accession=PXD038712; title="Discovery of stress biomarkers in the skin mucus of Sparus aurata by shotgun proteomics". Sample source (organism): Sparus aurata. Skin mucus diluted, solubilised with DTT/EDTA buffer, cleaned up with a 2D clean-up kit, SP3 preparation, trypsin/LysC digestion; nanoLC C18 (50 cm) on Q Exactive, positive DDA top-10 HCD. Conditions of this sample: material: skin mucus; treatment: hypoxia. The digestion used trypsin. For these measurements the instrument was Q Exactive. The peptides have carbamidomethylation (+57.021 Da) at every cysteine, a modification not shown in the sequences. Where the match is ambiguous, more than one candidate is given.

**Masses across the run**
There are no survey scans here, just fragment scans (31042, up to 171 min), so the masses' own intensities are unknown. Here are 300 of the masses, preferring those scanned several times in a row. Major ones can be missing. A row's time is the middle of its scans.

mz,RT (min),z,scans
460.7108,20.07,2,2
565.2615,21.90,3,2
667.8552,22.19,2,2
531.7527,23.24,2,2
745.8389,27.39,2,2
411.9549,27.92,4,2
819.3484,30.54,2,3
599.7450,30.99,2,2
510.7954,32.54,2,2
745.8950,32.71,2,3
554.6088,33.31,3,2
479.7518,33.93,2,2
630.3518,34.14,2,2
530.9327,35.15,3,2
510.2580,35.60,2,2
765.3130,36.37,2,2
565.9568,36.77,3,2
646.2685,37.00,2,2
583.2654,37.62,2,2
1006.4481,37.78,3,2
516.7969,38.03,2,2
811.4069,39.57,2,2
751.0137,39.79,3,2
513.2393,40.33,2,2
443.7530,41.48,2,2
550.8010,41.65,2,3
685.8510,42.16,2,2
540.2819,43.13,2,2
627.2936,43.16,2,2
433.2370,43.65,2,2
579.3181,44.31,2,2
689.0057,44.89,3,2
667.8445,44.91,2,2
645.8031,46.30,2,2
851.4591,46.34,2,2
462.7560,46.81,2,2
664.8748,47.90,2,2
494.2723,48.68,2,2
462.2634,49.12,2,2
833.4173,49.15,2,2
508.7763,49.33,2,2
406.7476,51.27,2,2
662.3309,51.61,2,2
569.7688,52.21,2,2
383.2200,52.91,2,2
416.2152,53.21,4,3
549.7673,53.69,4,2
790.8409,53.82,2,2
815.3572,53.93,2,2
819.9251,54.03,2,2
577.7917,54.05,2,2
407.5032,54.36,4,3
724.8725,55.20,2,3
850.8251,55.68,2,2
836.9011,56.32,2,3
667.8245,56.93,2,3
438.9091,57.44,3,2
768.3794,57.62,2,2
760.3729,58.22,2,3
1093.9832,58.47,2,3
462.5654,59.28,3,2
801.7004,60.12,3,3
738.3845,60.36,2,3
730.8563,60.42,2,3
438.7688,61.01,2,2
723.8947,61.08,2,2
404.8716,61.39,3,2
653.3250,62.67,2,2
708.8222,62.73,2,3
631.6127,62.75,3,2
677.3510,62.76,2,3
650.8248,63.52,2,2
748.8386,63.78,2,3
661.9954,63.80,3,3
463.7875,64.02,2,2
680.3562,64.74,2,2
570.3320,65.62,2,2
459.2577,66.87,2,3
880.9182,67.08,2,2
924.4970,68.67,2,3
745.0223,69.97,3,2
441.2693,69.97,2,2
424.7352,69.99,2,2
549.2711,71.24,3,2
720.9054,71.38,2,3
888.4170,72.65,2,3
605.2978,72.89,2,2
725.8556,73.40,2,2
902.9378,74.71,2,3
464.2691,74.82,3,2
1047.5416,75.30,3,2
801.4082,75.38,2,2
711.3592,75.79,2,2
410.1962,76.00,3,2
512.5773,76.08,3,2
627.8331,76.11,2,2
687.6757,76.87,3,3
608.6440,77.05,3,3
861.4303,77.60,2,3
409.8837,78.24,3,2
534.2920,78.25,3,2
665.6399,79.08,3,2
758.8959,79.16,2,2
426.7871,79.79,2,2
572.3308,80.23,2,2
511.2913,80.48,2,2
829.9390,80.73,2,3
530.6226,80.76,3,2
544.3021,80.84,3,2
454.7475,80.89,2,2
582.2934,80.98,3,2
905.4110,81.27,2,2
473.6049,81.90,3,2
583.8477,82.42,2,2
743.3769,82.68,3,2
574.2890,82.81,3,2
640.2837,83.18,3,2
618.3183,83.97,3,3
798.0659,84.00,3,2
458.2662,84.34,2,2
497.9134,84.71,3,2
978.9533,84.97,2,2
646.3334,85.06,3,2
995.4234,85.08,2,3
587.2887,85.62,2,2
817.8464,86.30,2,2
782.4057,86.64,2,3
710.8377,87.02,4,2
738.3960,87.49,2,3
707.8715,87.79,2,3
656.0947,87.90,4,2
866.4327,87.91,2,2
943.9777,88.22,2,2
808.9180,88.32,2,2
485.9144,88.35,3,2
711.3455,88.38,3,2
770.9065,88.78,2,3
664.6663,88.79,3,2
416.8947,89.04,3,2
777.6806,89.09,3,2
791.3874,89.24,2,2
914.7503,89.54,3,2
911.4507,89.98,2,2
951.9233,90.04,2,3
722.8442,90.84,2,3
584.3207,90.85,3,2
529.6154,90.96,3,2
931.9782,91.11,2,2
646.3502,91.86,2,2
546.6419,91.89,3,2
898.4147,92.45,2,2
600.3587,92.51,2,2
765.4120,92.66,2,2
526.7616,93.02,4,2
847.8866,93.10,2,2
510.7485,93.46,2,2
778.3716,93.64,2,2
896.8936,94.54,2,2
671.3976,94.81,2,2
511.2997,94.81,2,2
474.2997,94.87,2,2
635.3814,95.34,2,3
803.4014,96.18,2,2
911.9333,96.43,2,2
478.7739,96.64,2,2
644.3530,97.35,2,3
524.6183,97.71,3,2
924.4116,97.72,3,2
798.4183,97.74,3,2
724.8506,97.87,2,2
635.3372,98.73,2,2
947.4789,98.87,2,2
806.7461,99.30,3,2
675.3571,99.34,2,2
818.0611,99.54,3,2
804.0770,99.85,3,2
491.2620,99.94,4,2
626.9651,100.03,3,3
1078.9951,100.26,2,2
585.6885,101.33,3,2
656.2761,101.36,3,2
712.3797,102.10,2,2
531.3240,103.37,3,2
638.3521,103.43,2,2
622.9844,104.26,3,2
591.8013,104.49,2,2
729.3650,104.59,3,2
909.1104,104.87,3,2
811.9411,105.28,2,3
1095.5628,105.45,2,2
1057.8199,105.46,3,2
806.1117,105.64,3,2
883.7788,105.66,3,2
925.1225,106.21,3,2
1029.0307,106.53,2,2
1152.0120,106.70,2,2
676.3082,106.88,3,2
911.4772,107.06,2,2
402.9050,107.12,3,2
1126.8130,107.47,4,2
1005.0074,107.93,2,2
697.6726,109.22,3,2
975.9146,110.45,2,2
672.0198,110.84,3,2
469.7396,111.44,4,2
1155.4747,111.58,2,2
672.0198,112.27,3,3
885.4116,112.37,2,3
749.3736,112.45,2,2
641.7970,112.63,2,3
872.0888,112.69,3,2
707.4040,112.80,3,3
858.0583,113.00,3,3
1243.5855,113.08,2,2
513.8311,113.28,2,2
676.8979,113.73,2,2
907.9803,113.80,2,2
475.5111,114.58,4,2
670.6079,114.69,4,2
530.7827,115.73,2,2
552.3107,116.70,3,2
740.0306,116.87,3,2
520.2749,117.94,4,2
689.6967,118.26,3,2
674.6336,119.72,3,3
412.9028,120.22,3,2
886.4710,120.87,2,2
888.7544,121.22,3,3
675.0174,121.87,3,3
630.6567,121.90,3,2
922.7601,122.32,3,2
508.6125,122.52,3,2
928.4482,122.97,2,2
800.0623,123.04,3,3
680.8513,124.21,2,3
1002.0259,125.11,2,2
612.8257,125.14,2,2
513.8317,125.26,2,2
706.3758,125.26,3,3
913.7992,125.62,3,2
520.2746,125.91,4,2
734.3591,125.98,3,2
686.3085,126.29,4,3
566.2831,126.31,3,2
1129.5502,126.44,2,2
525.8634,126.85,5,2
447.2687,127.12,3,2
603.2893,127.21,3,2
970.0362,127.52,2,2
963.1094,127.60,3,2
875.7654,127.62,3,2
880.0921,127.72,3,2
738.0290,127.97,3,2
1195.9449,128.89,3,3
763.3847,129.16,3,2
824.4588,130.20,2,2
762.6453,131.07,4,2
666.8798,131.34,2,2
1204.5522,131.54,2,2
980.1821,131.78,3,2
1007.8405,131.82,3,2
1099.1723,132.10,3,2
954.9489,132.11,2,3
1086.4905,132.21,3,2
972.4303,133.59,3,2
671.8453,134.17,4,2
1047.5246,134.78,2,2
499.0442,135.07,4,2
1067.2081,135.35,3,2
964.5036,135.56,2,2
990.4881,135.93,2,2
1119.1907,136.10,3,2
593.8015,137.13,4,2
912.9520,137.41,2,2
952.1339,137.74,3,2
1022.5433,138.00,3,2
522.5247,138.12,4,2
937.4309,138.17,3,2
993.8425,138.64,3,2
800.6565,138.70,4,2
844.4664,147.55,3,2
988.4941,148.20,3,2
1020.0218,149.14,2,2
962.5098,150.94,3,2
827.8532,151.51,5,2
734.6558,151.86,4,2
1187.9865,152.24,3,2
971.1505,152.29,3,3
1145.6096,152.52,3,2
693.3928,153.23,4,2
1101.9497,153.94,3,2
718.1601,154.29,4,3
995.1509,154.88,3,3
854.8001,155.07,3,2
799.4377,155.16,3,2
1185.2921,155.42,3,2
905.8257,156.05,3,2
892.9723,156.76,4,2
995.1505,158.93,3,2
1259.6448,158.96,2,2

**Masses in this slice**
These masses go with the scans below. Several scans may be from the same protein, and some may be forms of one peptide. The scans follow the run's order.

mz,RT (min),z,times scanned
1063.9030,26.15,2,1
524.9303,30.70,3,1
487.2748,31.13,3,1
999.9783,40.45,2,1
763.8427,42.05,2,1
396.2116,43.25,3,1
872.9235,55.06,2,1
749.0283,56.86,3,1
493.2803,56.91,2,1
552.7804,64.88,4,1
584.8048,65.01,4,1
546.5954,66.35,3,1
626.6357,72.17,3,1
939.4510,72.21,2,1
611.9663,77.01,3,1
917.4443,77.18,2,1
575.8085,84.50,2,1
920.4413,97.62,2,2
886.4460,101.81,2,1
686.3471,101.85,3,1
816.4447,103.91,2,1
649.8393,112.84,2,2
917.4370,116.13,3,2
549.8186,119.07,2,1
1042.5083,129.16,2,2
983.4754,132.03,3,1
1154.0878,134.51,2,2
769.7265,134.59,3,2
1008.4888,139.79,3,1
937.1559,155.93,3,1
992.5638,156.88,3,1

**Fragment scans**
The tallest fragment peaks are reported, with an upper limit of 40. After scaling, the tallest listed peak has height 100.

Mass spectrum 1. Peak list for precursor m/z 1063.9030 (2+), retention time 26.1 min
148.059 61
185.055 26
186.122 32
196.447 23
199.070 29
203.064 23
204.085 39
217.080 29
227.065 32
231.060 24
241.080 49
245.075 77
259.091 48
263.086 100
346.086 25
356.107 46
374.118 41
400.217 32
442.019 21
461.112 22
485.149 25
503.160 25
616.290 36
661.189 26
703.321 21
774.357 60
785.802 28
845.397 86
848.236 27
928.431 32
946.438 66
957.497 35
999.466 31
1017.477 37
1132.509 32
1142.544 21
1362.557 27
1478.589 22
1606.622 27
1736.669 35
Assignment: no confident match

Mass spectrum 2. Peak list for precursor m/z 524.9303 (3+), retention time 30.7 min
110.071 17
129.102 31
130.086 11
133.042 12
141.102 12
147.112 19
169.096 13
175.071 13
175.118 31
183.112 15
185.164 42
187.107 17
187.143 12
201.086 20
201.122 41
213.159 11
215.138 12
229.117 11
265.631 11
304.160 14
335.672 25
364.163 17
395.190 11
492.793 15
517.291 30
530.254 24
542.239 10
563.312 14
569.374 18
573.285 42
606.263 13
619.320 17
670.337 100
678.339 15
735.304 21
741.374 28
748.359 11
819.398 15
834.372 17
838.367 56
Assignment: VSSTAESAVAPPAEEK
P(correct): 90%
Not ruled out: n/a
Protein: Putative zinc finger protein 66 (znf576.2, A0A671XIS4)
Peak assignments:
- y1-H2O, 129.102
- y1-NH3, 130.086
- y1, 147.112
- b2-H2O, 169.096
- b2, 187.107
- y6^2, 335.672
- PPAE internal, 395.190
- y5, 573.285
- y6, 670.337
- y7, 741.374

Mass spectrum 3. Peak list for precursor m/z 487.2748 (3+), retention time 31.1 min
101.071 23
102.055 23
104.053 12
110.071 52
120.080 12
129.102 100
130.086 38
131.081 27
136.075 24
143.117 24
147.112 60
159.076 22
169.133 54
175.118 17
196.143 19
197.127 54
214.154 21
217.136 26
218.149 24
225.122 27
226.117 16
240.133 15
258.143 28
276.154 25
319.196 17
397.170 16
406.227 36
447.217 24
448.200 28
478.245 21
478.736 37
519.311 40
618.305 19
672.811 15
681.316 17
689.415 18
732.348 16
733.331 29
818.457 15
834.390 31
Assignment: TGINKQEGIISTAK
P(correct): 99%
Not ruled out: n/a
Protein: Cadherin-1 (CDH1, A0A0E3DBY0)
Peak assignments:
- imm. Q, 101.071
- imm. E, 102.055
- y1-H2O, 129.102
- y1-NH3, 130.086
- a2, 131.081
- y1, 147.112
- b2, 159.076
- y2, 218.149
- y3, 319.196
- y4, 406.227
- y5, 519.311
- y7, 689.415
- y8, 818.457

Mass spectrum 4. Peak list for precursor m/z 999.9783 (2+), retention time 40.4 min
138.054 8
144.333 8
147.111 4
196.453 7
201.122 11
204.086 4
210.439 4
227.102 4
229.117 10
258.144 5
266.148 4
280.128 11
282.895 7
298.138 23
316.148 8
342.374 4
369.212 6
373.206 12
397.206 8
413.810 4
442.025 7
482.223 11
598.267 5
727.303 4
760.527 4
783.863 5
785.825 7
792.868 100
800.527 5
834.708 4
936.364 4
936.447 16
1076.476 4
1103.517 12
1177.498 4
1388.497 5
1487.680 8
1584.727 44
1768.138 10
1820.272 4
Assignment: EVSVPPASEPSSQETTPEK
P(correct): 90%
Not ruled out: n/a
Protein: Ran-binding protein 3 (RANBP3, A0A671YWR8)
Peak assignments:
- y1, 147.111
- a2, 201.122
- EP internal, 227.102
- b2, 229.117
- y2-H2O, 258.144
- PPA internal, 266.148
- b3-H2O, 298.138
- b3, 316.148
- y3, 373.206
- b4-H2O, 397.206
- PPASE internal, 482.223
- y15-H2O^2, 783.863
- y15^2, 792.868
- y10, 1103.517
- y14, 1487.680
- y15, 1584.727

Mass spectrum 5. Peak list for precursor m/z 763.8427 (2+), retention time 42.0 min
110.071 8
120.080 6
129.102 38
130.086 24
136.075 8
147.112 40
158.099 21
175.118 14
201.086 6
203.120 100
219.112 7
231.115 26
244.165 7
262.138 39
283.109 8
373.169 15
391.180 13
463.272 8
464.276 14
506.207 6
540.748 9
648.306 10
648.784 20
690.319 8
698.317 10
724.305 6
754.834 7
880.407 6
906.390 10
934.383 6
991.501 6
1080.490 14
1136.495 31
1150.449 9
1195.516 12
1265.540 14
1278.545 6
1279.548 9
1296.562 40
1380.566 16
Assignment: MVTDAERFADEDK
P(correct): 99%
Not ruled out: n/a
Protein: Endoplasmic reticulum chaperone BIP (HSPA5, A0A671V0X6)
Peak assignments:
- imm. F, 120.080
- y1-H2O, 129.102
- y1-NH3, 130.086
- y1, 147.112
- AE internal, 201.086
- a2, 203.120
- FA internal, 219.112
- b2, 231.115
- y2, 262.138
- y3-H2O, 373.169
- y3, 391.180
- y4, 506.207
- y9^2, 540.748
- y11^2, 648.784
- y12^2, 698.317
- y6, 724.305
- precursor-H2O^2, 754.834
- y7, 880.407
- y9, 1080.490
- b10, 1136.495
- y10, 1195.516
- b11, 1265.540
- y11-H2O, 1278.545
- y11-NH3, 1279.548
- y11, 1296.562
- b12, 1380.566

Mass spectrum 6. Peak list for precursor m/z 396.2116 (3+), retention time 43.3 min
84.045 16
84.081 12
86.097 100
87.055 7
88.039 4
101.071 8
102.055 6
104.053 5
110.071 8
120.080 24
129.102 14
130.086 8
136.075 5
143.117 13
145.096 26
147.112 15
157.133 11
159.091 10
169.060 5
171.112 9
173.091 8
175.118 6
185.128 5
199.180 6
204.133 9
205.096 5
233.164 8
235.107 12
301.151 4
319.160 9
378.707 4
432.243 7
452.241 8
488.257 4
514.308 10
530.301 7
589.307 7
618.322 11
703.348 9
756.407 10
Assignment: EGALLNTGHFK
P(correct): 90%
Not ruled out: n/a
Protein: 5'-nucleotidase (NT5C3B, A0A671XPD1)
Peak assignments:
- imm. E-H2O, 84.045
- imm. K-NH3, 84.081
- imm. L/I, 86.097
- imm. N, 87.055
- a1, 102.055
- imm. H, 110.071
- imm. F, 120.080
- y1-H2O, 129.102
- y1-NH3, 130.086
- y1, 147.112
- AL-CO internal, 157.133
- b2-H2O, 169.060
- AL internal, 185.128
- y4, 488.257
- y5, 589.307
- y6, 703.348

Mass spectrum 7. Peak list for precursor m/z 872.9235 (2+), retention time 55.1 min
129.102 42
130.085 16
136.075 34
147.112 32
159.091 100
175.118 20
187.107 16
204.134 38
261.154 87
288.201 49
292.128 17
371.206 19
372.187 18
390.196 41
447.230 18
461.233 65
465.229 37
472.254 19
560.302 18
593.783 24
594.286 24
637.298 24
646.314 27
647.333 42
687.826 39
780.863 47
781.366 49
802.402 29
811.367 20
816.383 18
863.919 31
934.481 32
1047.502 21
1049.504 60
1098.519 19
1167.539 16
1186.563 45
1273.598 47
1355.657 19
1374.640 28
Assignment: LAWTSHDSTVSVAEGGK
P(correct): 90%
Not ruled out: n/a
Protein: Actin-related protein 2/3 complex subunit (ARPC1B, A0A671U5M1)
Peak assignments:
- y1-H2O, 129.102
- y1-NH3, 130.085
- y1, 147.112
- imm. W, 159.091
- y2-NH3, 187.107
- y2, 204.134
- y3, 261.154
- b3, 371.206
- y4-H2O, 372.187
- y4, 390.196
- y5, 461.233
- b4, 472.254
- y6, 560.302
- y12^2, 593.783
- y12^2+i, 594.286
- y13^2, 637.298
- y7, 647.333
- y14^2, 687.826
- y15^2, 780.863
- y15^2+i, 781.366
- b7, 811.367
- y16^2, 816.383
- precursor-H2O^2, 863.919
- y10, 934.481
- y11, 1049.504
- b10, 1098.519
- b11-H2O, 1167.539
- y12, 1186.563
- y13, 1273.598
- b13, 1355.657
- y14, 1374.640

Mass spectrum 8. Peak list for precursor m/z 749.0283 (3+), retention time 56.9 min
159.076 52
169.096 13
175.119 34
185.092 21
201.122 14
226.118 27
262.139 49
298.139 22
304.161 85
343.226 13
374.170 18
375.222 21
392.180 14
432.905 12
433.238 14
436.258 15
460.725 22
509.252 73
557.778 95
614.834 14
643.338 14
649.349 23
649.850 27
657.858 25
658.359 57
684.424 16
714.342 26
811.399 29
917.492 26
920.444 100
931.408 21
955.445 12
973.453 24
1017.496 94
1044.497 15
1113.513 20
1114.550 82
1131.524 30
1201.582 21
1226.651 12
Assignment: SAAGDSGGKAELSPPPQYIDER
P(correct): 90%
Not ruled out: n/a
Protein: threonine--tRNA ligase (TARS1, A0A671XGP8)
Peak assignments:
- b2, 159.076
- y1, 175.119
- SP internal, 185.092
- LS internal, 201.122
- PQ internal, 226.118
- y2, 304.161
- YID internal, 392.180
- y7^2, 460.725
- y8^2, 509.252
- y9^2, 557.778
- PPQYID internal, 714.342
- y7, 920.444
- b11, 931.408
- y8, 1017.496
- b12, 1044.497
- b13-H2O, 1113.513
- y9, 1114.550
- b13, 1131.524
- y10, 1201.582

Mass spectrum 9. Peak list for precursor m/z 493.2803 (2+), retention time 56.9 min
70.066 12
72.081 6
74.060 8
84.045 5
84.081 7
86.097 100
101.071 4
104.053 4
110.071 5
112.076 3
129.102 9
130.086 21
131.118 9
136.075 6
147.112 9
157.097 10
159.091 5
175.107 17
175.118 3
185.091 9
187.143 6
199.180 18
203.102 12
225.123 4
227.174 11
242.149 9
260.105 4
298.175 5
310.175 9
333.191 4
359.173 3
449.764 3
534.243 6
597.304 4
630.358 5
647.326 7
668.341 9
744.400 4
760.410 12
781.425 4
Assignment: IQNPSLWK
P(correct): 90%
Not ruled out: n/a
Protein: Poly (ADP-ribose) polymerase family, member 12a (PARP12, A0A671YKI1)
Peak assignments:
- imm. P, 70.066
- imm. Q-NH3, 84.045
- imm. K-NH3, 84.081
- imm. L/I, 86.097
- imm. Q, 101.071
- y1-H2O, 129.102
- y1-NH3, 130.086
- y1, 147.112
- PS-CO internal, 157.097
- imm. W, 159.091
- PS internal, 185.091
- b2-NH3, 225.123
- b2, 242.149
- PSL internal, 298.175
- y2, 333.191
- y5, 630.358
- y6, 744.400

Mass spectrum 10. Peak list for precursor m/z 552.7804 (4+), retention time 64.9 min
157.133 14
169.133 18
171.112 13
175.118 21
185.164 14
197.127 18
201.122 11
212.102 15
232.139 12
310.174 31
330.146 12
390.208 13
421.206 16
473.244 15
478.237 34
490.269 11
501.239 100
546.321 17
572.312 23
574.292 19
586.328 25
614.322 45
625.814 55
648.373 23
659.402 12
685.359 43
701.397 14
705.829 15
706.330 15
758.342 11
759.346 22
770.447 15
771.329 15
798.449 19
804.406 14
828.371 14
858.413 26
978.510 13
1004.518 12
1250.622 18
Assignment: DRTQIALCPNNHEVHIYK
P(correct): 90%
Not ruled out: n/a
Protein: Actin-related protein 2/3 complex subunit (ARPC1B, A0A671U5M1)
Peak assignments:
- y2, 310.174
- a4, 473.244
- b4, 501.239
- a5, 586.328
- b5, 614.322
- y10^2, 625.814
- b6, 685.359
- y11^2, 705.829
- y11^2+i, 706.330
- a7, 770.447
- b7, 798.449
- y10, 1250.622

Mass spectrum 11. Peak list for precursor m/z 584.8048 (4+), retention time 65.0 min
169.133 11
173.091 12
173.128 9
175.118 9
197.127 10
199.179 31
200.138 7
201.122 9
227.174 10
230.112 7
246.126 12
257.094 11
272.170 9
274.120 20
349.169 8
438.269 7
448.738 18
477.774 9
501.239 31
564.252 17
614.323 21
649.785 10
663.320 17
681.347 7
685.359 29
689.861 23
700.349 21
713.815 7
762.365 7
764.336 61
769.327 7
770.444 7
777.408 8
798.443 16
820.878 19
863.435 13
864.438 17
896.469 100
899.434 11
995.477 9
Relative to scan 10, the neutral mass is about 128.10 Da heavier. The peaks in common include scan 10's b4, b5, b6 and b7. Moved by the same mass, divided by the ion's charge: that scan's y2 to 438.269 (y3 here), y10^2 to 689.861 (y11^2 here).
Assignment: DRTQIALCPNNHEVHIYKK
P(correct): 90%
Not ruled out: n/a
Protein: Actin-related protein 2/3 complex subunit (ARPC1B, A0A671U5M1)
Peak assignments:
- y3, 438.269
- b4, 501.239
- b5, 614.323
- y11-NH3^2, 681.347
- b6, 685.359
- y11^2, 689.861
- a7, 770.444
- b7, 798.443

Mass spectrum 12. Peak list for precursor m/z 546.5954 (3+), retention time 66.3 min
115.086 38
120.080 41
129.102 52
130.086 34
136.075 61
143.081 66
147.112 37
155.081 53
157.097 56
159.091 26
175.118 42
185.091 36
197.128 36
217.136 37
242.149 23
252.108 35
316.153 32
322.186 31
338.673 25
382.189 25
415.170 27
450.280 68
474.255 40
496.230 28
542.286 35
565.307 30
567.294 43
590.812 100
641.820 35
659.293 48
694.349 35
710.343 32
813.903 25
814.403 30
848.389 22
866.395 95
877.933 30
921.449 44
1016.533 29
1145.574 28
Assignment: MLHNYIGDEDFRK
P(correct): 99%
Not ruled out: n/a
Protein: Aminopeptidase (NPEPPS, A0A671TTU8)
Peak assignments:
- imm. F, 120.080
- y1-H2O, 129.102
- y1-NH3, 130.086
- imm. Y, 136.075
- y1, 147.112
- a2, 217.136
- y5-H2O^2, 338.673
- b3, 382.189
- HNY internal, 415.170
- y3, 450.280
- b4, 496.230
- y4, 565.307
- b5, 659.293
- y5, 694.349
- y7-H2O, 848.389
- y7, 866.395

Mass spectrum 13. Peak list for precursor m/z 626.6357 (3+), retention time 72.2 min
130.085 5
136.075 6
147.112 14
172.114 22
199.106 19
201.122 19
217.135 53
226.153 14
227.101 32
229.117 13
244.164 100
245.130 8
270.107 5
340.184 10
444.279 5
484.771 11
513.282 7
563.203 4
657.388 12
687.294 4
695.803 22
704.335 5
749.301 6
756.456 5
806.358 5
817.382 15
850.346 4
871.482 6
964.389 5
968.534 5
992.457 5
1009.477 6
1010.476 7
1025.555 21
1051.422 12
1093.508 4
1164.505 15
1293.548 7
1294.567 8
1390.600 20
Assignment: MIPELSNTSVCMRDPK
P(correct): 99%
Not ruled out: n/a
Protein: 5'-nucleotidase (NT5C3B, A0A671XPD1)
Peak assignments:
- y1-NH3, 130.085
- y1, 147.112
- PE-CO internal, 199.106
- LS internal, 201.122
- a2, 217.135
- y2-H2O, 226.153
- PE internal, 227.101
- y2, 244.164
- b2, 245.130
- IPE internal, 340.184
- CMRD internal, 563.203
- y12^2, 704.335
- y6, 806.358
- y14^2, 817.382
- y8, 992.457
- y9, 1093.508
Likely interfering peptide: VEGPDVNVSLPK (2+, m/z 627.34): b2 229.117, y4 444.279, y6 657.388, y7 756.456, y8 871.482, y9 968.534, y10 1025.555

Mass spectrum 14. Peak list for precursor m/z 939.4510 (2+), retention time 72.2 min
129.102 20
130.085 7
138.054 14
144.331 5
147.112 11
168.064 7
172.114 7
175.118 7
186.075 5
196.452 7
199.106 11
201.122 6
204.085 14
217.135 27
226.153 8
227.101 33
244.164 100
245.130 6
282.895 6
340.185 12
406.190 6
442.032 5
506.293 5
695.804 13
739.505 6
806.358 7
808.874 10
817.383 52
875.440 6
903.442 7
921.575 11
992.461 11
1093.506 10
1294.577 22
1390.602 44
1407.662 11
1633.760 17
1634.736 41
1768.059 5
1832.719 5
Same neutral mass as scan 13, at another charge and at about the same time. Recurring here: scan 13's b2, y1, y2, y6, y8, y9 and y14^2.
Assignment: MIPELSNTSVCMRDPK
P(correct): 99%
Not ruled out: n/a
Protein: 5'-nucleotidase (NT5C3B, A0A671XPD1)
Peak assignments:
- y1-H2O, 129.102
- y1-NH3, 130.085
- y1, 147.112
- PE-CO internal, 199.106
- LS internal, 201.122
- a2, 217.135
- y2-H2O, 226.153
- PE internal, 227.101
- y2, 244.164
- b2, 245.130
- IPE internal, 340.185
- y6, 806.358
- y14^2, 817.383
- y8, 992.461
- y9, 1093.506
- y11, 1294.577
- y12, 1407.662
- y14, 1633.760
- b14, 1634.736

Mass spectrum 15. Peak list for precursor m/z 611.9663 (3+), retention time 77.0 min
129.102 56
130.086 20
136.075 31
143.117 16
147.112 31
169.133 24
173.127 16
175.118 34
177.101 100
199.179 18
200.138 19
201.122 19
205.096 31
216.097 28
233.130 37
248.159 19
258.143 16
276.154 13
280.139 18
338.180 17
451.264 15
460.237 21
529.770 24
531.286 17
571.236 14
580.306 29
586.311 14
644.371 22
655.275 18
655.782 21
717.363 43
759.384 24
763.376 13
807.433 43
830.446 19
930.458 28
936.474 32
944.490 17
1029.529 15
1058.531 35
Assignment: GFSQENINNLHEIYR
P(correct): 99%
Not ruled out: n/a
Protein: Poly (ADP-ribose) polymerase family, member 12a (PARP12, A0A671YKI1)
Peak assignments:
- imm. Y, 136.075
- y1, 175.118
- a2, 177.101
- b2, 205.096
- SQ internal, 216.097
- y2, 338.180
- y3, 451.264
- y8^2, 529.770
- y4, 580.306
- y9^2, 586.311
- y5, 717.363
- y12-NH3^2, 763.376
- y6, 830.446
- y7, 944.490
- y8, 1058.531

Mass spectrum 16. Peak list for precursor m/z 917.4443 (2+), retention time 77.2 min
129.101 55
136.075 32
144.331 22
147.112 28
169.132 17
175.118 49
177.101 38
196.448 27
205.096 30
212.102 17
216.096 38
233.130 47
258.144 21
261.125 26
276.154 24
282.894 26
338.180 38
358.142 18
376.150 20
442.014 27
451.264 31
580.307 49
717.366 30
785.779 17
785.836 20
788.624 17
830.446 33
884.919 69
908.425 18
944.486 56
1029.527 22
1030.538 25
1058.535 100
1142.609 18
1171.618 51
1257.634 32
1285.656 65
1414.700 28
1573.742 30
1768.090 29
The same neutral mass as scan 15, at another charge and at about the same time. The peaks in common include that scan's y1, y2, y3, y4, y5, y6, y7 and y8.
Assignment: GFSQENINNLHEIYR
P(correct): 99%
Not ruled out: n/a
Protein: Poly (ADP-ribose) polymerase family, member 12a (PARP12, A0A671YKI1)
Peak assignments:
- imm. Y, 136.075
- y1, 175.118
- a2, 177.101
- b2, 205.096
- SQ internal, 216.096
- y2, 338.180
- y3, 451.264
- y4, 580.307
- y5, 717.366
- y6, 830.446
- y7, 944.486
- y8, 1058.535
- y9, 1171.618
- y10, 1285.656
- y11, 1414.700

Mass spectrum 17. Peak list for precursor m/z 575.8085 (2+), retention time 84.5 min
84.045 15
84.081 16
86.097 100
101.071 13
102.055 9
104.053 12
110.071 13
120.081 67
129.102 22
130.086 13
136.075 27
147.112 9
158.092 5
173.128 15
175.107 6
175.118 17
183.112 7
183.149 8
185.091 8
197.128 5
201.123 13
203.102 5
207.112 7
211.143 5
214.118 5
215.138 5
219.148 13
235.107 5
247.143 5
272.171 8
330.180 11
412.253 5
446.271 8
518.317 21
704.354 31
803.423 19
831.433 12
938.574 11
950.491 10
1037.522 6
Assignment: LSFVEESLAR
P(correct): 99%
Not ruled out: n/a
Protein: Serpin domain-containing protein (serpinf2a, A0A671VGU4)
Peak assignments:
- imm. E-H2O, 84.045
- imm. L/I, 86.097
- imm. E, 102.055
- imm. F, 120.081
- y1-NH3, 158.092
- a2, 173.128
- y1, 175.118
- b2-H2O, 183.112
- b2, 201.123
- SF-CO internal, 207.112
- FV-CO internal, 219.148
- SF internal, 235.107
- FV internal, 247.143
- b3-H2O, 330.180
- y4, 446.271
- y6, 704.354
- y7, 803.423
- y8, 950.491
- y9, 1037.522

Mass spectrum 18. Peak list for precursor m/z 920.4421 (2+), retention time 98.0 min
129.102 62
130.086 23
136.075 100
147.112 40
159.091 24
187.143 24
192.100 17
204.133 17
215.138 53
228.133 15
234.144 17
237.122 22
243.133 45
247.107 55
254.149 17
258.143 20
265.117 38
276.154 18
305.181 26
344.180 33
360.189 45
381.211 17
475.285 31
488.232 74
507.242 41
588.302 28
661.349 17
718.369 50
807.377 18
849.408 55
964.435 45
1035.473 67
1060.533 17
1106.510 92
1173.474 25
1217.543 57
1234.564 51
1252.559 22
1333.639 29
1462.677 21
Assignment: YTLEVQAADMGGEGLTGK
P(correct): 99%
Not ruled out: n/a
Protein: Cadherin-1 (CDH1, A0A0E3DBY0)
Peak assignments:
- y1-H2O, 129.102
- y1-NH3, 130.086
- imm. Y, 136.075
- y1, 147.112
- TL-CO internal, 187.143
- y2, 204.133
- TL internal, 215.138
- VQ internal, 228.133
- a2, 237.122
- LE internal, 243.133
- b2-H2O, 247.107
- b2, 265.117
- y3, 305.181
- TLE internal, 344.180
- b3-H2O, 360.189
- y5, 475.285
- b4, 507.242
- b5-H2O, 588.302
- y7, 661.349
- y8, 718.369
- y9, 849.408
- y10, 964.435
- y11, 1035.473
- y12, 1106.510
- y13-NH3, 1217.543
- y13, 1234.564
- y14, 1333.639
- y15, 1462.677

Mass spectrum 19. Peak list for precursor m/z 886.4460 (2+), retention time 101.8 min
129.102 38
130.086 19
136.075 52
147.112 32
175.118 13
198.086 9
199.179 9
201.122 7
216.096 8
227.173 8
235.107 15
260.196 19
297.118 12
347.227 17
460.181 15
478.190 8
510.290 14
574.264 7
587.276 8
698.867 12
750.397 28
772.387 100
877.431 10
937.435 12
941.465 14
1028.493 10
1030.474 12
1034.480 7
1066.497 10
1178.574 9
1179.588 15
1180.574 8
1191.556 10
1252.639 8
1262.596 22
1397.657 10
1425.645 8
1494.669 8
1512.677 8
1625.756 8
Assignment: IDARNELESYAYSLK
P(correct): 99%
Not ruled out: n/a
Protein: Endoplasmic reticulum chaperone BIP (HSPA5, A0A671V0X6)
Peak assignments:
- y1-H2O, 129.102
- y1-NH3, 130.086
- imm. Y, 136.075
- y1, 147.112
- a2, 201.122
- YA internal, 235.107
- y2, 260.196
- y3, 347.227
- y4, 510.290
- b10-H2O^2, 587.276
- y13^2, 772.387
- precursor-H2O^2, 877.431
- b8, 941.465
- b9, 1028.493
- b10, 1191.556
- b11, 1262.596
- a12, 1397.657
- b12, 1425.645
- b13-H2O, 1494.669
- b13, 1512.677

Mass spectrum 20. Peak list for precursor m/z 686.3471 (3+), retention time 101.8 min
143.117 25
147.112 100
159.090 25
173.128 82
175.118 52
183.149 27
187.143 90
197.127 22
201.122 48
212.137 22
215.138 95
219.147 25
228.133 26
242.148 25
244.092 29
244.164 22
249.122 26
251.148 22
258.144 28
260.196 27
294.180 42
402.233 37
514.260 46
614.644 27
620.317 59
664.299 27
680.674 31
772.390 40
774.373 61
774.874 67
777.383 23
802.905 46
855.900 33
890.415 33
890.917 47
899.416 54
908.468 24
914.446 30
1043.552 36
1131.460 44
Against scan 19, the neutral mass is about 285.14 Da heavier. Shared peaks include scan 19's y1, y2 and y13^2.
Assignment: ERIDARNELESYAYSLK
P(correct): 90%
Not ruled out: n/a
Protein: Endoplasmic reticulum chaperone BIP (HSPA5, A0A671V0X6)
Peak assignments:
- y1, 147.112
- b4-NH3^2, 249.122
- y2, 260.196
- b4, 514.260
- precursor-NH3^3, 680.674
- y13^2, 772.390
- b13^2, 774.373
- b13^2+i, 774.874
- b14^2, 855.900
- b15-H2O^2, 890.415
- b15-H2O^2+i, 890.917
- b15^2, 899.416

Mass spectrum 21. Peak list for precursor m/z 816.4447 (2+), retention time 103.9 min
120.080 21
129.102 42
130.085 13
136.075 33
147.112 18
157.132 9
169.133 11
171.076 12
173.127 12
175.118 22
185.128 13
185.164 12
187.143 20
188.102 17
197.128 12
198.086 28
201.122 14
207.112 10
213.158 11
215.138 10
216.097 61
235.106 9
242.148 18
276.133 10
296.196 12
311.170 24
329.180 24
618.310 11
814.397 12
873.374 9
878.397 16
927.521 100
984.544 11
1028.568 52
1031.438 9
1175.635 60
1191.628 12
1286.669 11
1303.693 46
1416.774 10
Assignment: NTIQFTPTQIEAIR
P(correct): 90%
Not ruled out: n/a
Protein: RNA helicase aquarius (AQR, A0A671V0T6)
Peak assignments:
- imm. F, 120.080
- AI-CO internal, 157.132
- y1, 175.118
- AI internal, 185.128
- TI-CO internal, 187.143
- a2, 188.102
- TI-H2O internal, 197.128
- b2-H2O, 198.086
- TI internal, 215.138
- b2, 216.097
- IQ internal, 242.148
- QF internal, 276.133
- b3-H2O, 311.170
- b3, 329.180
- y8, 927.521
- y9, 1028.568
- y10, 1175.635
- y11-NH3, 1286.669
- y11, 1303.693
- y12, 1416.774

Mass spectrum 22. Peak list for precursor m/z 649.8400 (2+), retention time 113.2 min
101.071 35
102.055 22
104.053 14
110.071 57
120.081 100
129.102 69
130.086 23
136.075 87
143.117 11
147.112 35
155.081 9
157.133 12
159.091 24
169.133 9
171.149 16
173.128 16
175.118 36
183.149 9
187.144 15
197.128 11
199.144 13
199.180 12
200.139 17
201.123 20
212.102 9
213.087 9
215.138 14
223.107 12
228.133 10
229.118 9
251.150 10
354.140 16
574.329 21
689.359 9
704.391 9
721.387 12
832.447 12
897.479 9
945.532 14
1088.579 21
Assignment: [Acetyl]-SSHLQWMVIR
P(correct): 90%
Not ruled out: n/a
Protein: Large ribosomal subunit protein eL28 (RPL28, A0A671XNM6)
Peak assignments:
- imm. Q, 101.071
- a1, 102.055
- imm. M, 104.053
- imm. H, 110.071
- imm. W, 159.091
- y1, 175.118
- b3, 354.140
- y5, 704.391
- y6, 832.447
- y7, 945.532

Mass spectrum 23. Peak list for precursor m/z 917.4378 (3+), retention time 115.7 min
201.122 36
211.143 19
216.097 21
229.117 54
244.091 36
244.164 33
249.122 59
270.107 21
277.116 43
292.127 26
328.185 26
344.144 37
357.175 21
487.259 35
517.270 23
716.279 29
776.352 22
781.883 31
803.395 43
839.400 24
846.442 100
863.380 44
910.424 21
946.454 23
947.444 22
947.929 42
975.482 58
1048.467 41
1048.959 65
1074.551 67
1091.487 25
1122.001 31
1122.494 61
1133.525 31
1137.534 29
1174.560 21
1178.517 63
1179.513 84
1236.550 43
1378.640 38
Assignment: ADEEVEDKGEDMTLIVEPYVTPNR at M+1
P(correct): 60%
Not ruled out: n/a
Protein: RNA helicase aquarius (AQR, A0A671V0T6), if the peptide is right
Peak assignments:
- y4, 487.259
- b13-H2O^2, 716.279
- y7, 846.442
- y8, 975.482
- y9, 1074.551

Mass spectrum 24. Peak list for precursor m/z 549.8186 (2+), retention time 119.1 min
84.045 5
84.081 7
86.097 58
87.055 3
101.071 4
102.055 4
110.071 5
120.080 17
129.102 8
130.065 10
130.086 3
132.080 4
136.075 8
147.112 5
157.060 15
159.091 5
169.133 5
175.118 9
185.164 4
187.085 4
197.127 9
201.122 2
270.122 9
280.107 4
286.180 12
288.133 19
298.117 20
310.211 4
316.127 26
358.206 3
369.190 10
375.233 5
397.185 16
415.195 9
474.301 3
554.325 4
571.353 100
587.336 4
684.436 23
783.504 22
Assignment: EWVIPVISR
P(correct): 99%
Not ruled out: n/a
Protein: Cadherin-1 (CDH1, A0A0E3DBY0)
Peak assignments:
- imm. E-H2O, 84.045
- imm. L/I, 86.097
- a1, 102.055
- imm. W, 159.091
- PV-CO internal, 169.133
- y1, 175.118
- PV internal, 197.127
- IS internal, 201.122
- y5^2, 286.180
- a2, 288.133
- b2-H2O, 298.117
- VIP internal, 310.211
- b2, 316.127
- y3-NH3, 358.206
- y3, 375.233
- b3-H2O, 397.185
- b3, 415.195
- y4, 474.301
- y5-NH3, 554.325
- y5, 571.353
- y6, 684.436
- y7, 783.504

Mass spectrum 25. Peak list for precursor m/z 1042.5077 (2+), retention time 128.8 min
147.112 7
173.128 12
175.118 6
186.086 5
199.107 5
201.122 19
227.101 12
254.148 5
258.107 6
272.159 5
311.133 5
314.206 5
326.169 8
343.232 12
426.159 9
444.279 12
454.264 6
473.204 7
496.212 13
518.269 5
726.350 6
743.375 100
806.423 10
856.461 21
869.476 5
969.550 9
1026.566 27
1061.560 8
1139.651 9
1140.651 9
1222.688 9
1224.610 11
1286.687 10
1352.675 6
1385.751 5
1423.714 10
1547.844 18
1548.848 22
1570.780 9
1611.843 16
Assignment: EGAANAFAQYNLDQFTPVK
P(correct): 99%
Not ruled out: n/a
Protein: F-actin-capping protein subunit alpha (CAPZA2, A0A671V8Q1)
Peak assignments:
- y1, 147.112
- b3, 258.107
- b4-H2O, 311.133
- y3, 343.232
- b5-NH3, 426.159
- y4, 444.279
- b6-H2O, 496.212
- y9, 1061.560
- y10, 1224.610
- y11, 1352.675
- y12, 1423.714
- y13, 1570.780

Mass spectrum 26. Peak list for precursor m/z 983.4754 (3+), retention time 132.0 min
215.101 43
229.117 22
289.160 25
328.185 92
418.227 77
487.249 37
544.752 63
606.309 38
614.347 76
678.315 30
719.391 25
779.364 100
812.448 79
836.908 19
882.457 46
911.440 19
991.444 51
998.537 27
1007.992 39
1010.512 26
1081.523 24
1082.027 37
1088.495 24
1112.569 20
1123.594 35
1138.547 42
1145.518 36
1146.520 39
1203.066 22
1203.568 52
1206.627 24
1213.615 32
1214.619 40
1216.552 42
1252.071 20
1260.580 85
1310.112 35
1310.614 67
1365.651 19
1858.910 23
Assignment: SKDGVPLDSQSEGTNYFLQYISTPSSK
P(correct): 90%
Not ruled out: n/a
Protein: Ran-binding protein 3 (RANBP3, A0A671YWR8)
Peak assignments:
- y4, 418.227
- b5, 487.249
- y6, 606.309
- y7, 719.391
- y8, 882.457
- y9, 1010.512
- y10, 1123.594

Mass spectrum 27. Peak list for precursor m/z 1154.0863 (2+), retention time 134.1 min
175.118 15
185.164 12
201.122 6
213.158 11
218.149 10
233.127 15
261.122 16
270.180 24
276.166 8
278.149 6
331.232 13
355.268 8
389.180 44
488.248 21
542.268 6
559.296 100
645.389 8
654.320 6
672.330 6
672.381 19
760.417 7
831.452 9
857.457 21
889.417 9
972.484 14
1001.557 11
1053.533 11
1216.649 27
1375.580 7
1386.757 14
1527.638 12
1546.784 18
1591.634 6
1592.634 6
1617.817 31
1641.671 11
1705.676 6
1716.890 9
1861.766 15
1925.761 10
Assignment: TTPYQVACGISQGLADNTVIAK
P(correct): 99%
Not ruled out: n/a
Protein: threonine--tRNA ligase (TARS1, A0A671XGP8)
Peak assignments:
- y2-NH3, 201.122
- y2, 218.149
- y3, 331.232
- PYQ internal, 389.180
- PYQV internal, 488.248
- y6, 645.389
- b6-H2O, 672.330
- y7, 760.417
- y8, 831.452
- y10, 1001.557
- y12, 1216.649
- y14, 1386.757
- y15, 1546.784
- y16, 1617.817
- y17, 1716.890

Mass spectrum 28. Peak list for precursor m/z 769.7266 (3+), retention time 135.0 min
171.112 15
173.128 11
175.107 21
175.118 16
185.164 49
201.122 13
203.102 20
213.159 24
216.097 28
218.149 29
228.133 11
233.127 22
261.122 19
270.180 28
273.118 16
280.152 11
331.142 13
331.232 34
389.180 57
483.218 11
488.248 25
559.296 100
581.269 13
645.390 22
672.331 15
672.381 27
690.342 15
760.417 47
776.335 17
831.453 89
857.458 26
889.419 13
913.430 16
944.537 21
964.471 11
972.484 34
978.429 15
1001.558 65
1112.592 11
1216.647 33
The same neutral mass as scan 27, in a different charge state. Recurring here: that scan's y2, y3, y6, y7, y8, y10 and y12.
Assignment: TTPYQVACGISQGLADNTVIAK
P(correct): 99%
Not ruled out: n/a
Protein: threonine--tRNA ligase (TARS1, A0A671XGP8)
Peak assignments:
- VA internal, 171.112
- a2, 175.107
- VI-CO internal, 185.164
- y2-NH3, 201.122
- b2, 203.102
- VI internal, 213.159
- SQ internal, 216.097
- y2, 218.149
- QV internal, 228.133
- PY-CO internal, 233.127
- PY internal, 261.122
- SQG internal, 273.118
- VAC internal, 331.142
- y3, 331.232
- PYQ internal, 389.180
- PYQV internal, 488.248
- y6, 645.390
- b6-H2O, 672.331
- b6, 690.342
- y7, 760.417
- y8, 831.453
- y9, 944.537
- b9, 978.429
- y10, 1001.558
- y11-NH3, 1112.592
- y12, 1216.647

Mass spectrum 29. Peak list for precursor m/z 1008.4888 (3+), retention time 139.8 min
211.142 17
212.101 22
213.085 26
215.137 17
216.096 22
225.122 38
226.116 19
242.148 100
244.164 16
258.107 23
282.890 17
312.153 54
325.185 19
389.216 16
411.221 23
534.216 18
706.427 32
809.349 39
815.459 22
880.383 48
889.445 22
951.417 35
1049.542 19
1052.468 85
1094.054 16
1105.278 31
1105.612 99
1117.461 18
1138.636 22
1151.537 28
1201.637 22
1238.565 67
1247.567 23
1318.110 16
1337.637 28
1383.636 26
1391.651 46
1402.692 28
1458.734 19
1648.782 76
Assignment: LQFEEQMNNIKPDVVSVTAACEELMK
P(correct): 90%
Not ruled out: n/a
Protein: Diaphanous related formin 1 (DIAPH1, A0A671UCZ0)
Peak assignments:
- PD internal, 213.085
- b2-NH3, 225.122
- b2, 242.148
- EQ internal, 258.107
- PDV internal, 312.153
- b3, 389.216
- PDVV internal, 411.221
- QFEE internal, 534.216
- y6, 809.349
- y7, 880.383
- y8, 951.417
- y9, 1052.468
- b9-NH3, 1117.461
- y10, 1151.537
- y11, 1238.565
- b10, 1247.567
- y23^2, 1318.110
- y12, 1337.637
- y24^2, 1391.651
- y15, 1648.782

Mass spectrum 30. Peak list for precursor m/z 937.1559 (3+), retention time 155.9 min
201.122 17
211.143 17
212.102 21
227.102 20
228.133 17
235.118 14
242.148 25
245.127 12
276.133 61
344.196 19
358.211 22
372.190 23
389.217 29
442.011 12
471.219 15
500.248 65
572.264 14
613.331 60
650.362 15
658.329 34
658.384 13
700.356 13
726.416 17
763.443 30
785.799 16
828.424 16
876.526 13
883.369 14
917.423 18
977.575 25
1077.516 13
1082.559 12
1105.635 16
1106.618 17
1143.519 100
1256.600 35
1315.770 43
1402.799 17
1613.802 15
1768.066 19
Assignment: [Gln->pyro-Glu]-QLFQLLLQNDPFLLPEVCPHYNK
P(correct): 90%
Not ruled out: n/a
Protein: Poly (ADP-ribose) polymerase family, member 12a (PARP12, A0A671YKI1)
Peak assignments:
- LP internal, 211.143
- PE internal, 227.102
- PH internal, 235.118
- QL internal, 242.148
- PF internal, 245.127
- FQ internal, 276.133
- a3, 344.196
- PFL internal, 358.211
- b3, 372.190
- LFQ internal, 389.217
- LQND internal, 471.219
- b4, 500.248
- y9^2, 572.264
- b5, 613.331
- y5, 658.329
- b6, 726.416
- y7, 917.423
- y9, 1143.519
- y10, 1256.600
- y13, 1613.802

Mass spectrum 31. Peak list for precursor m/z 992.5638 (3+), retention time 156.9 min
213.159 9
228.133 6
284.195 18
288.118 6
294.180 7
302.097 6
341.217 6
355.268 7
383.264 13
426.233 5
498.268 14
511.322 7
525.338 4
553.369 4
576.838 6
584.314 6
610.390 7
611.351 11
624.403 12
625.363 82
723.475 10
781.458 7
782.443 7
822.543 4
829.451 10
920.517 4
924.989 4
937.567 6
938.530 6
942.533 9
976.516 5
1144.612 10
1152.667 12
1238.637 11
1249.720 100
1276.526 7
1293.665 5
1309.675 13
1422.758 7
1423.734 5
Assignment: IVAVIGAVVDVQFDEGLPPILNALEVAGR at M+1
P(correct): 90%
Not ruled out: n/a
Protein: ATP synthase subunit beta (ATP5F1B, A0A671YXY2)
Peak assignments:
- b2, 213.159
- VQ internal, 228.133
- b3, 284.195
- DEG internal, 302.097
- ILN internal, 341.217
- a4, 355.268
- b4, 383.264
- b6, 553.369
- y11^2, 576.838
- b7, 624.403
- y12^2, 625.363
- b8, 723.475
- b9, 822.543
- y8, 829.451
- b10, 937.567
- y9, 942.533
- y11, 1152.667
- y12, 1249.720

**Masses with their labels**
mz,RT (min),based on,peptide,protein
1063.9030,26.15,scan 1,unlabelled,-
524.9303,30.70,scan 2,VSSTAESAVAPPAEEK,znf576.2
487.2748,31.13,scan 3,TGINKQEGIISTAK,CDH1
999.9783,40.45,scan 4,EVSVPPASEPSSQETTPEK,RANBP3
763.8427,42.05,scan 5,MVTDAERFADEDK,HSPA5
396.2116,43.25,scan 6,EGALLNTGHFK,NT5C3B
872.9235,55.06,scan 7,LAWTSHDSTVSVAEGGK,ARPC1B
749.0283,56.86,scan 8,SAAGDSGGKAELSPPPQYIDER,TARS1
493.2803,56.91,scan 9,IQNPSLWK,PARP12
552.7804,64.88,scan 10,DRTQIALCPNNHEVHIYK,ARPC1B
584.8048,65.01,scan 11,DRTQIALCPNNHEVHIYKK,ARPC1B
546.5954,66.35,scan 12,MLHNYIGDEDFRK,NPEPPS
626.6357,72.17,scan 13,MIPELSNTSVCMRDPK,NT5C3B
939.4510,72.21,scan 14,MIPELSNTSVCMRDPK,NT5C3B
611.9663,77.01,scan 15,GFSQENINNLHEIYR,PARP12
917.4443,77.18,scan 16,GFSQENINNLHEIYR,PARP12
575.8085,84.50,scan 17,LSFVEESLAR,serpinf2a
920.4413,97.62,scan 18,YTLEVQAADMGGEGLTGK,CDH1
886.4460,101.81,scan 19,IDARNELESYAYSLK,HSPA5
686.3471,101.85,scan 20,ERIDARNELESYAYSLK,HSPA5
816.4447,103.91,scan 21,NTIQFTPTQIEAIR,AQR
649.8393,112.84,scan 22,[Acetyl]-SSHLQWMVIR,RPL28
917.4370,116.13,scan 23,ADEEVEDKGEDMTLIVEPYVTPNR at M+1 (uncertain),"AQR, if the peptide is right"
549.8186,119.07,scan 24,EWVIPVISR,CDH1
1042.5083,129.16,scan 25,EGAANAFAQYNLDQFTPVK,CAPZA2
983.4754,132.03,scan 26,SKDGVPLDSQSEGTNYFLQYISTPSSK,RANBP3
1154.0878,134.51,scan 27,TTPYQVACGISQGLADNTVIAK,TARS1
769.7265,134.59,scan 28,TTPYQVACGISQGLADNTVIAK,TARS1
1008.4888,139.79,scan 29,LQFEEQMNNIKPDVVSVTAACEELMK,DIAPH1
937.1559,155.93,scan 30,[Gln->pyro-Glu]-QLFQLLLQNDPFLLPEVCPHYNK,PARP12
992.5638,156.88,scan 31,IVAVIGAVVDVQFDEGLPPILNALEVAGR at M+1,ATP5F1B

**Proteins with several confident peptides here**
- Scans 3, 18 and 24: 3 peptides of Cadherin-1 (CDH1, A0A0E3DBY0). These scans cover residues 179-187, 364-381 and 451-464 of its 902 residues.
- Scans 4 and 26: 2 peptides of Ran-binding protein 3 (RANBP3, A0A671YWR8). These scans cover residues 256-282 and 319-337 of its 547 residues.
- Scans 5, 19 and 20: 3 peptides of Endoplasmic reticulum chaperone BIP (HSPA5, A0A671V0X6). These scans cover residues 547-559 and 563-579 of its 662 residues.
- Scans 6, 13 and 14: 2 peptides of 5'-nucleotidase (NT5C3B, A0A671XPD1). These scans cover residues 8-23 and 211-221 of its 296 residues.
- Scans 7, 10 and 11: 3 peptides of Actin-related protein 2/3 complex subunit (ARPC1B, A0A671U5M1). These scans cover residues 19-37 and 226-242 of its 379 residues.
- Scans 8, 27 and 28: 2 peptides of threonine--tRNA ligase (TARS1, A0A671XGP8). These scans cover residues 34-55 and 98-119 of its 722 residues.
- Scans 9, 15, 16 and 30: 3 peptides of Poly (ADP-ribose) polymerase family, member 12a (PARP12, A0A671YKI1). These scans cover residues 136-158, 208-222 and 554-561 of its 699 residues.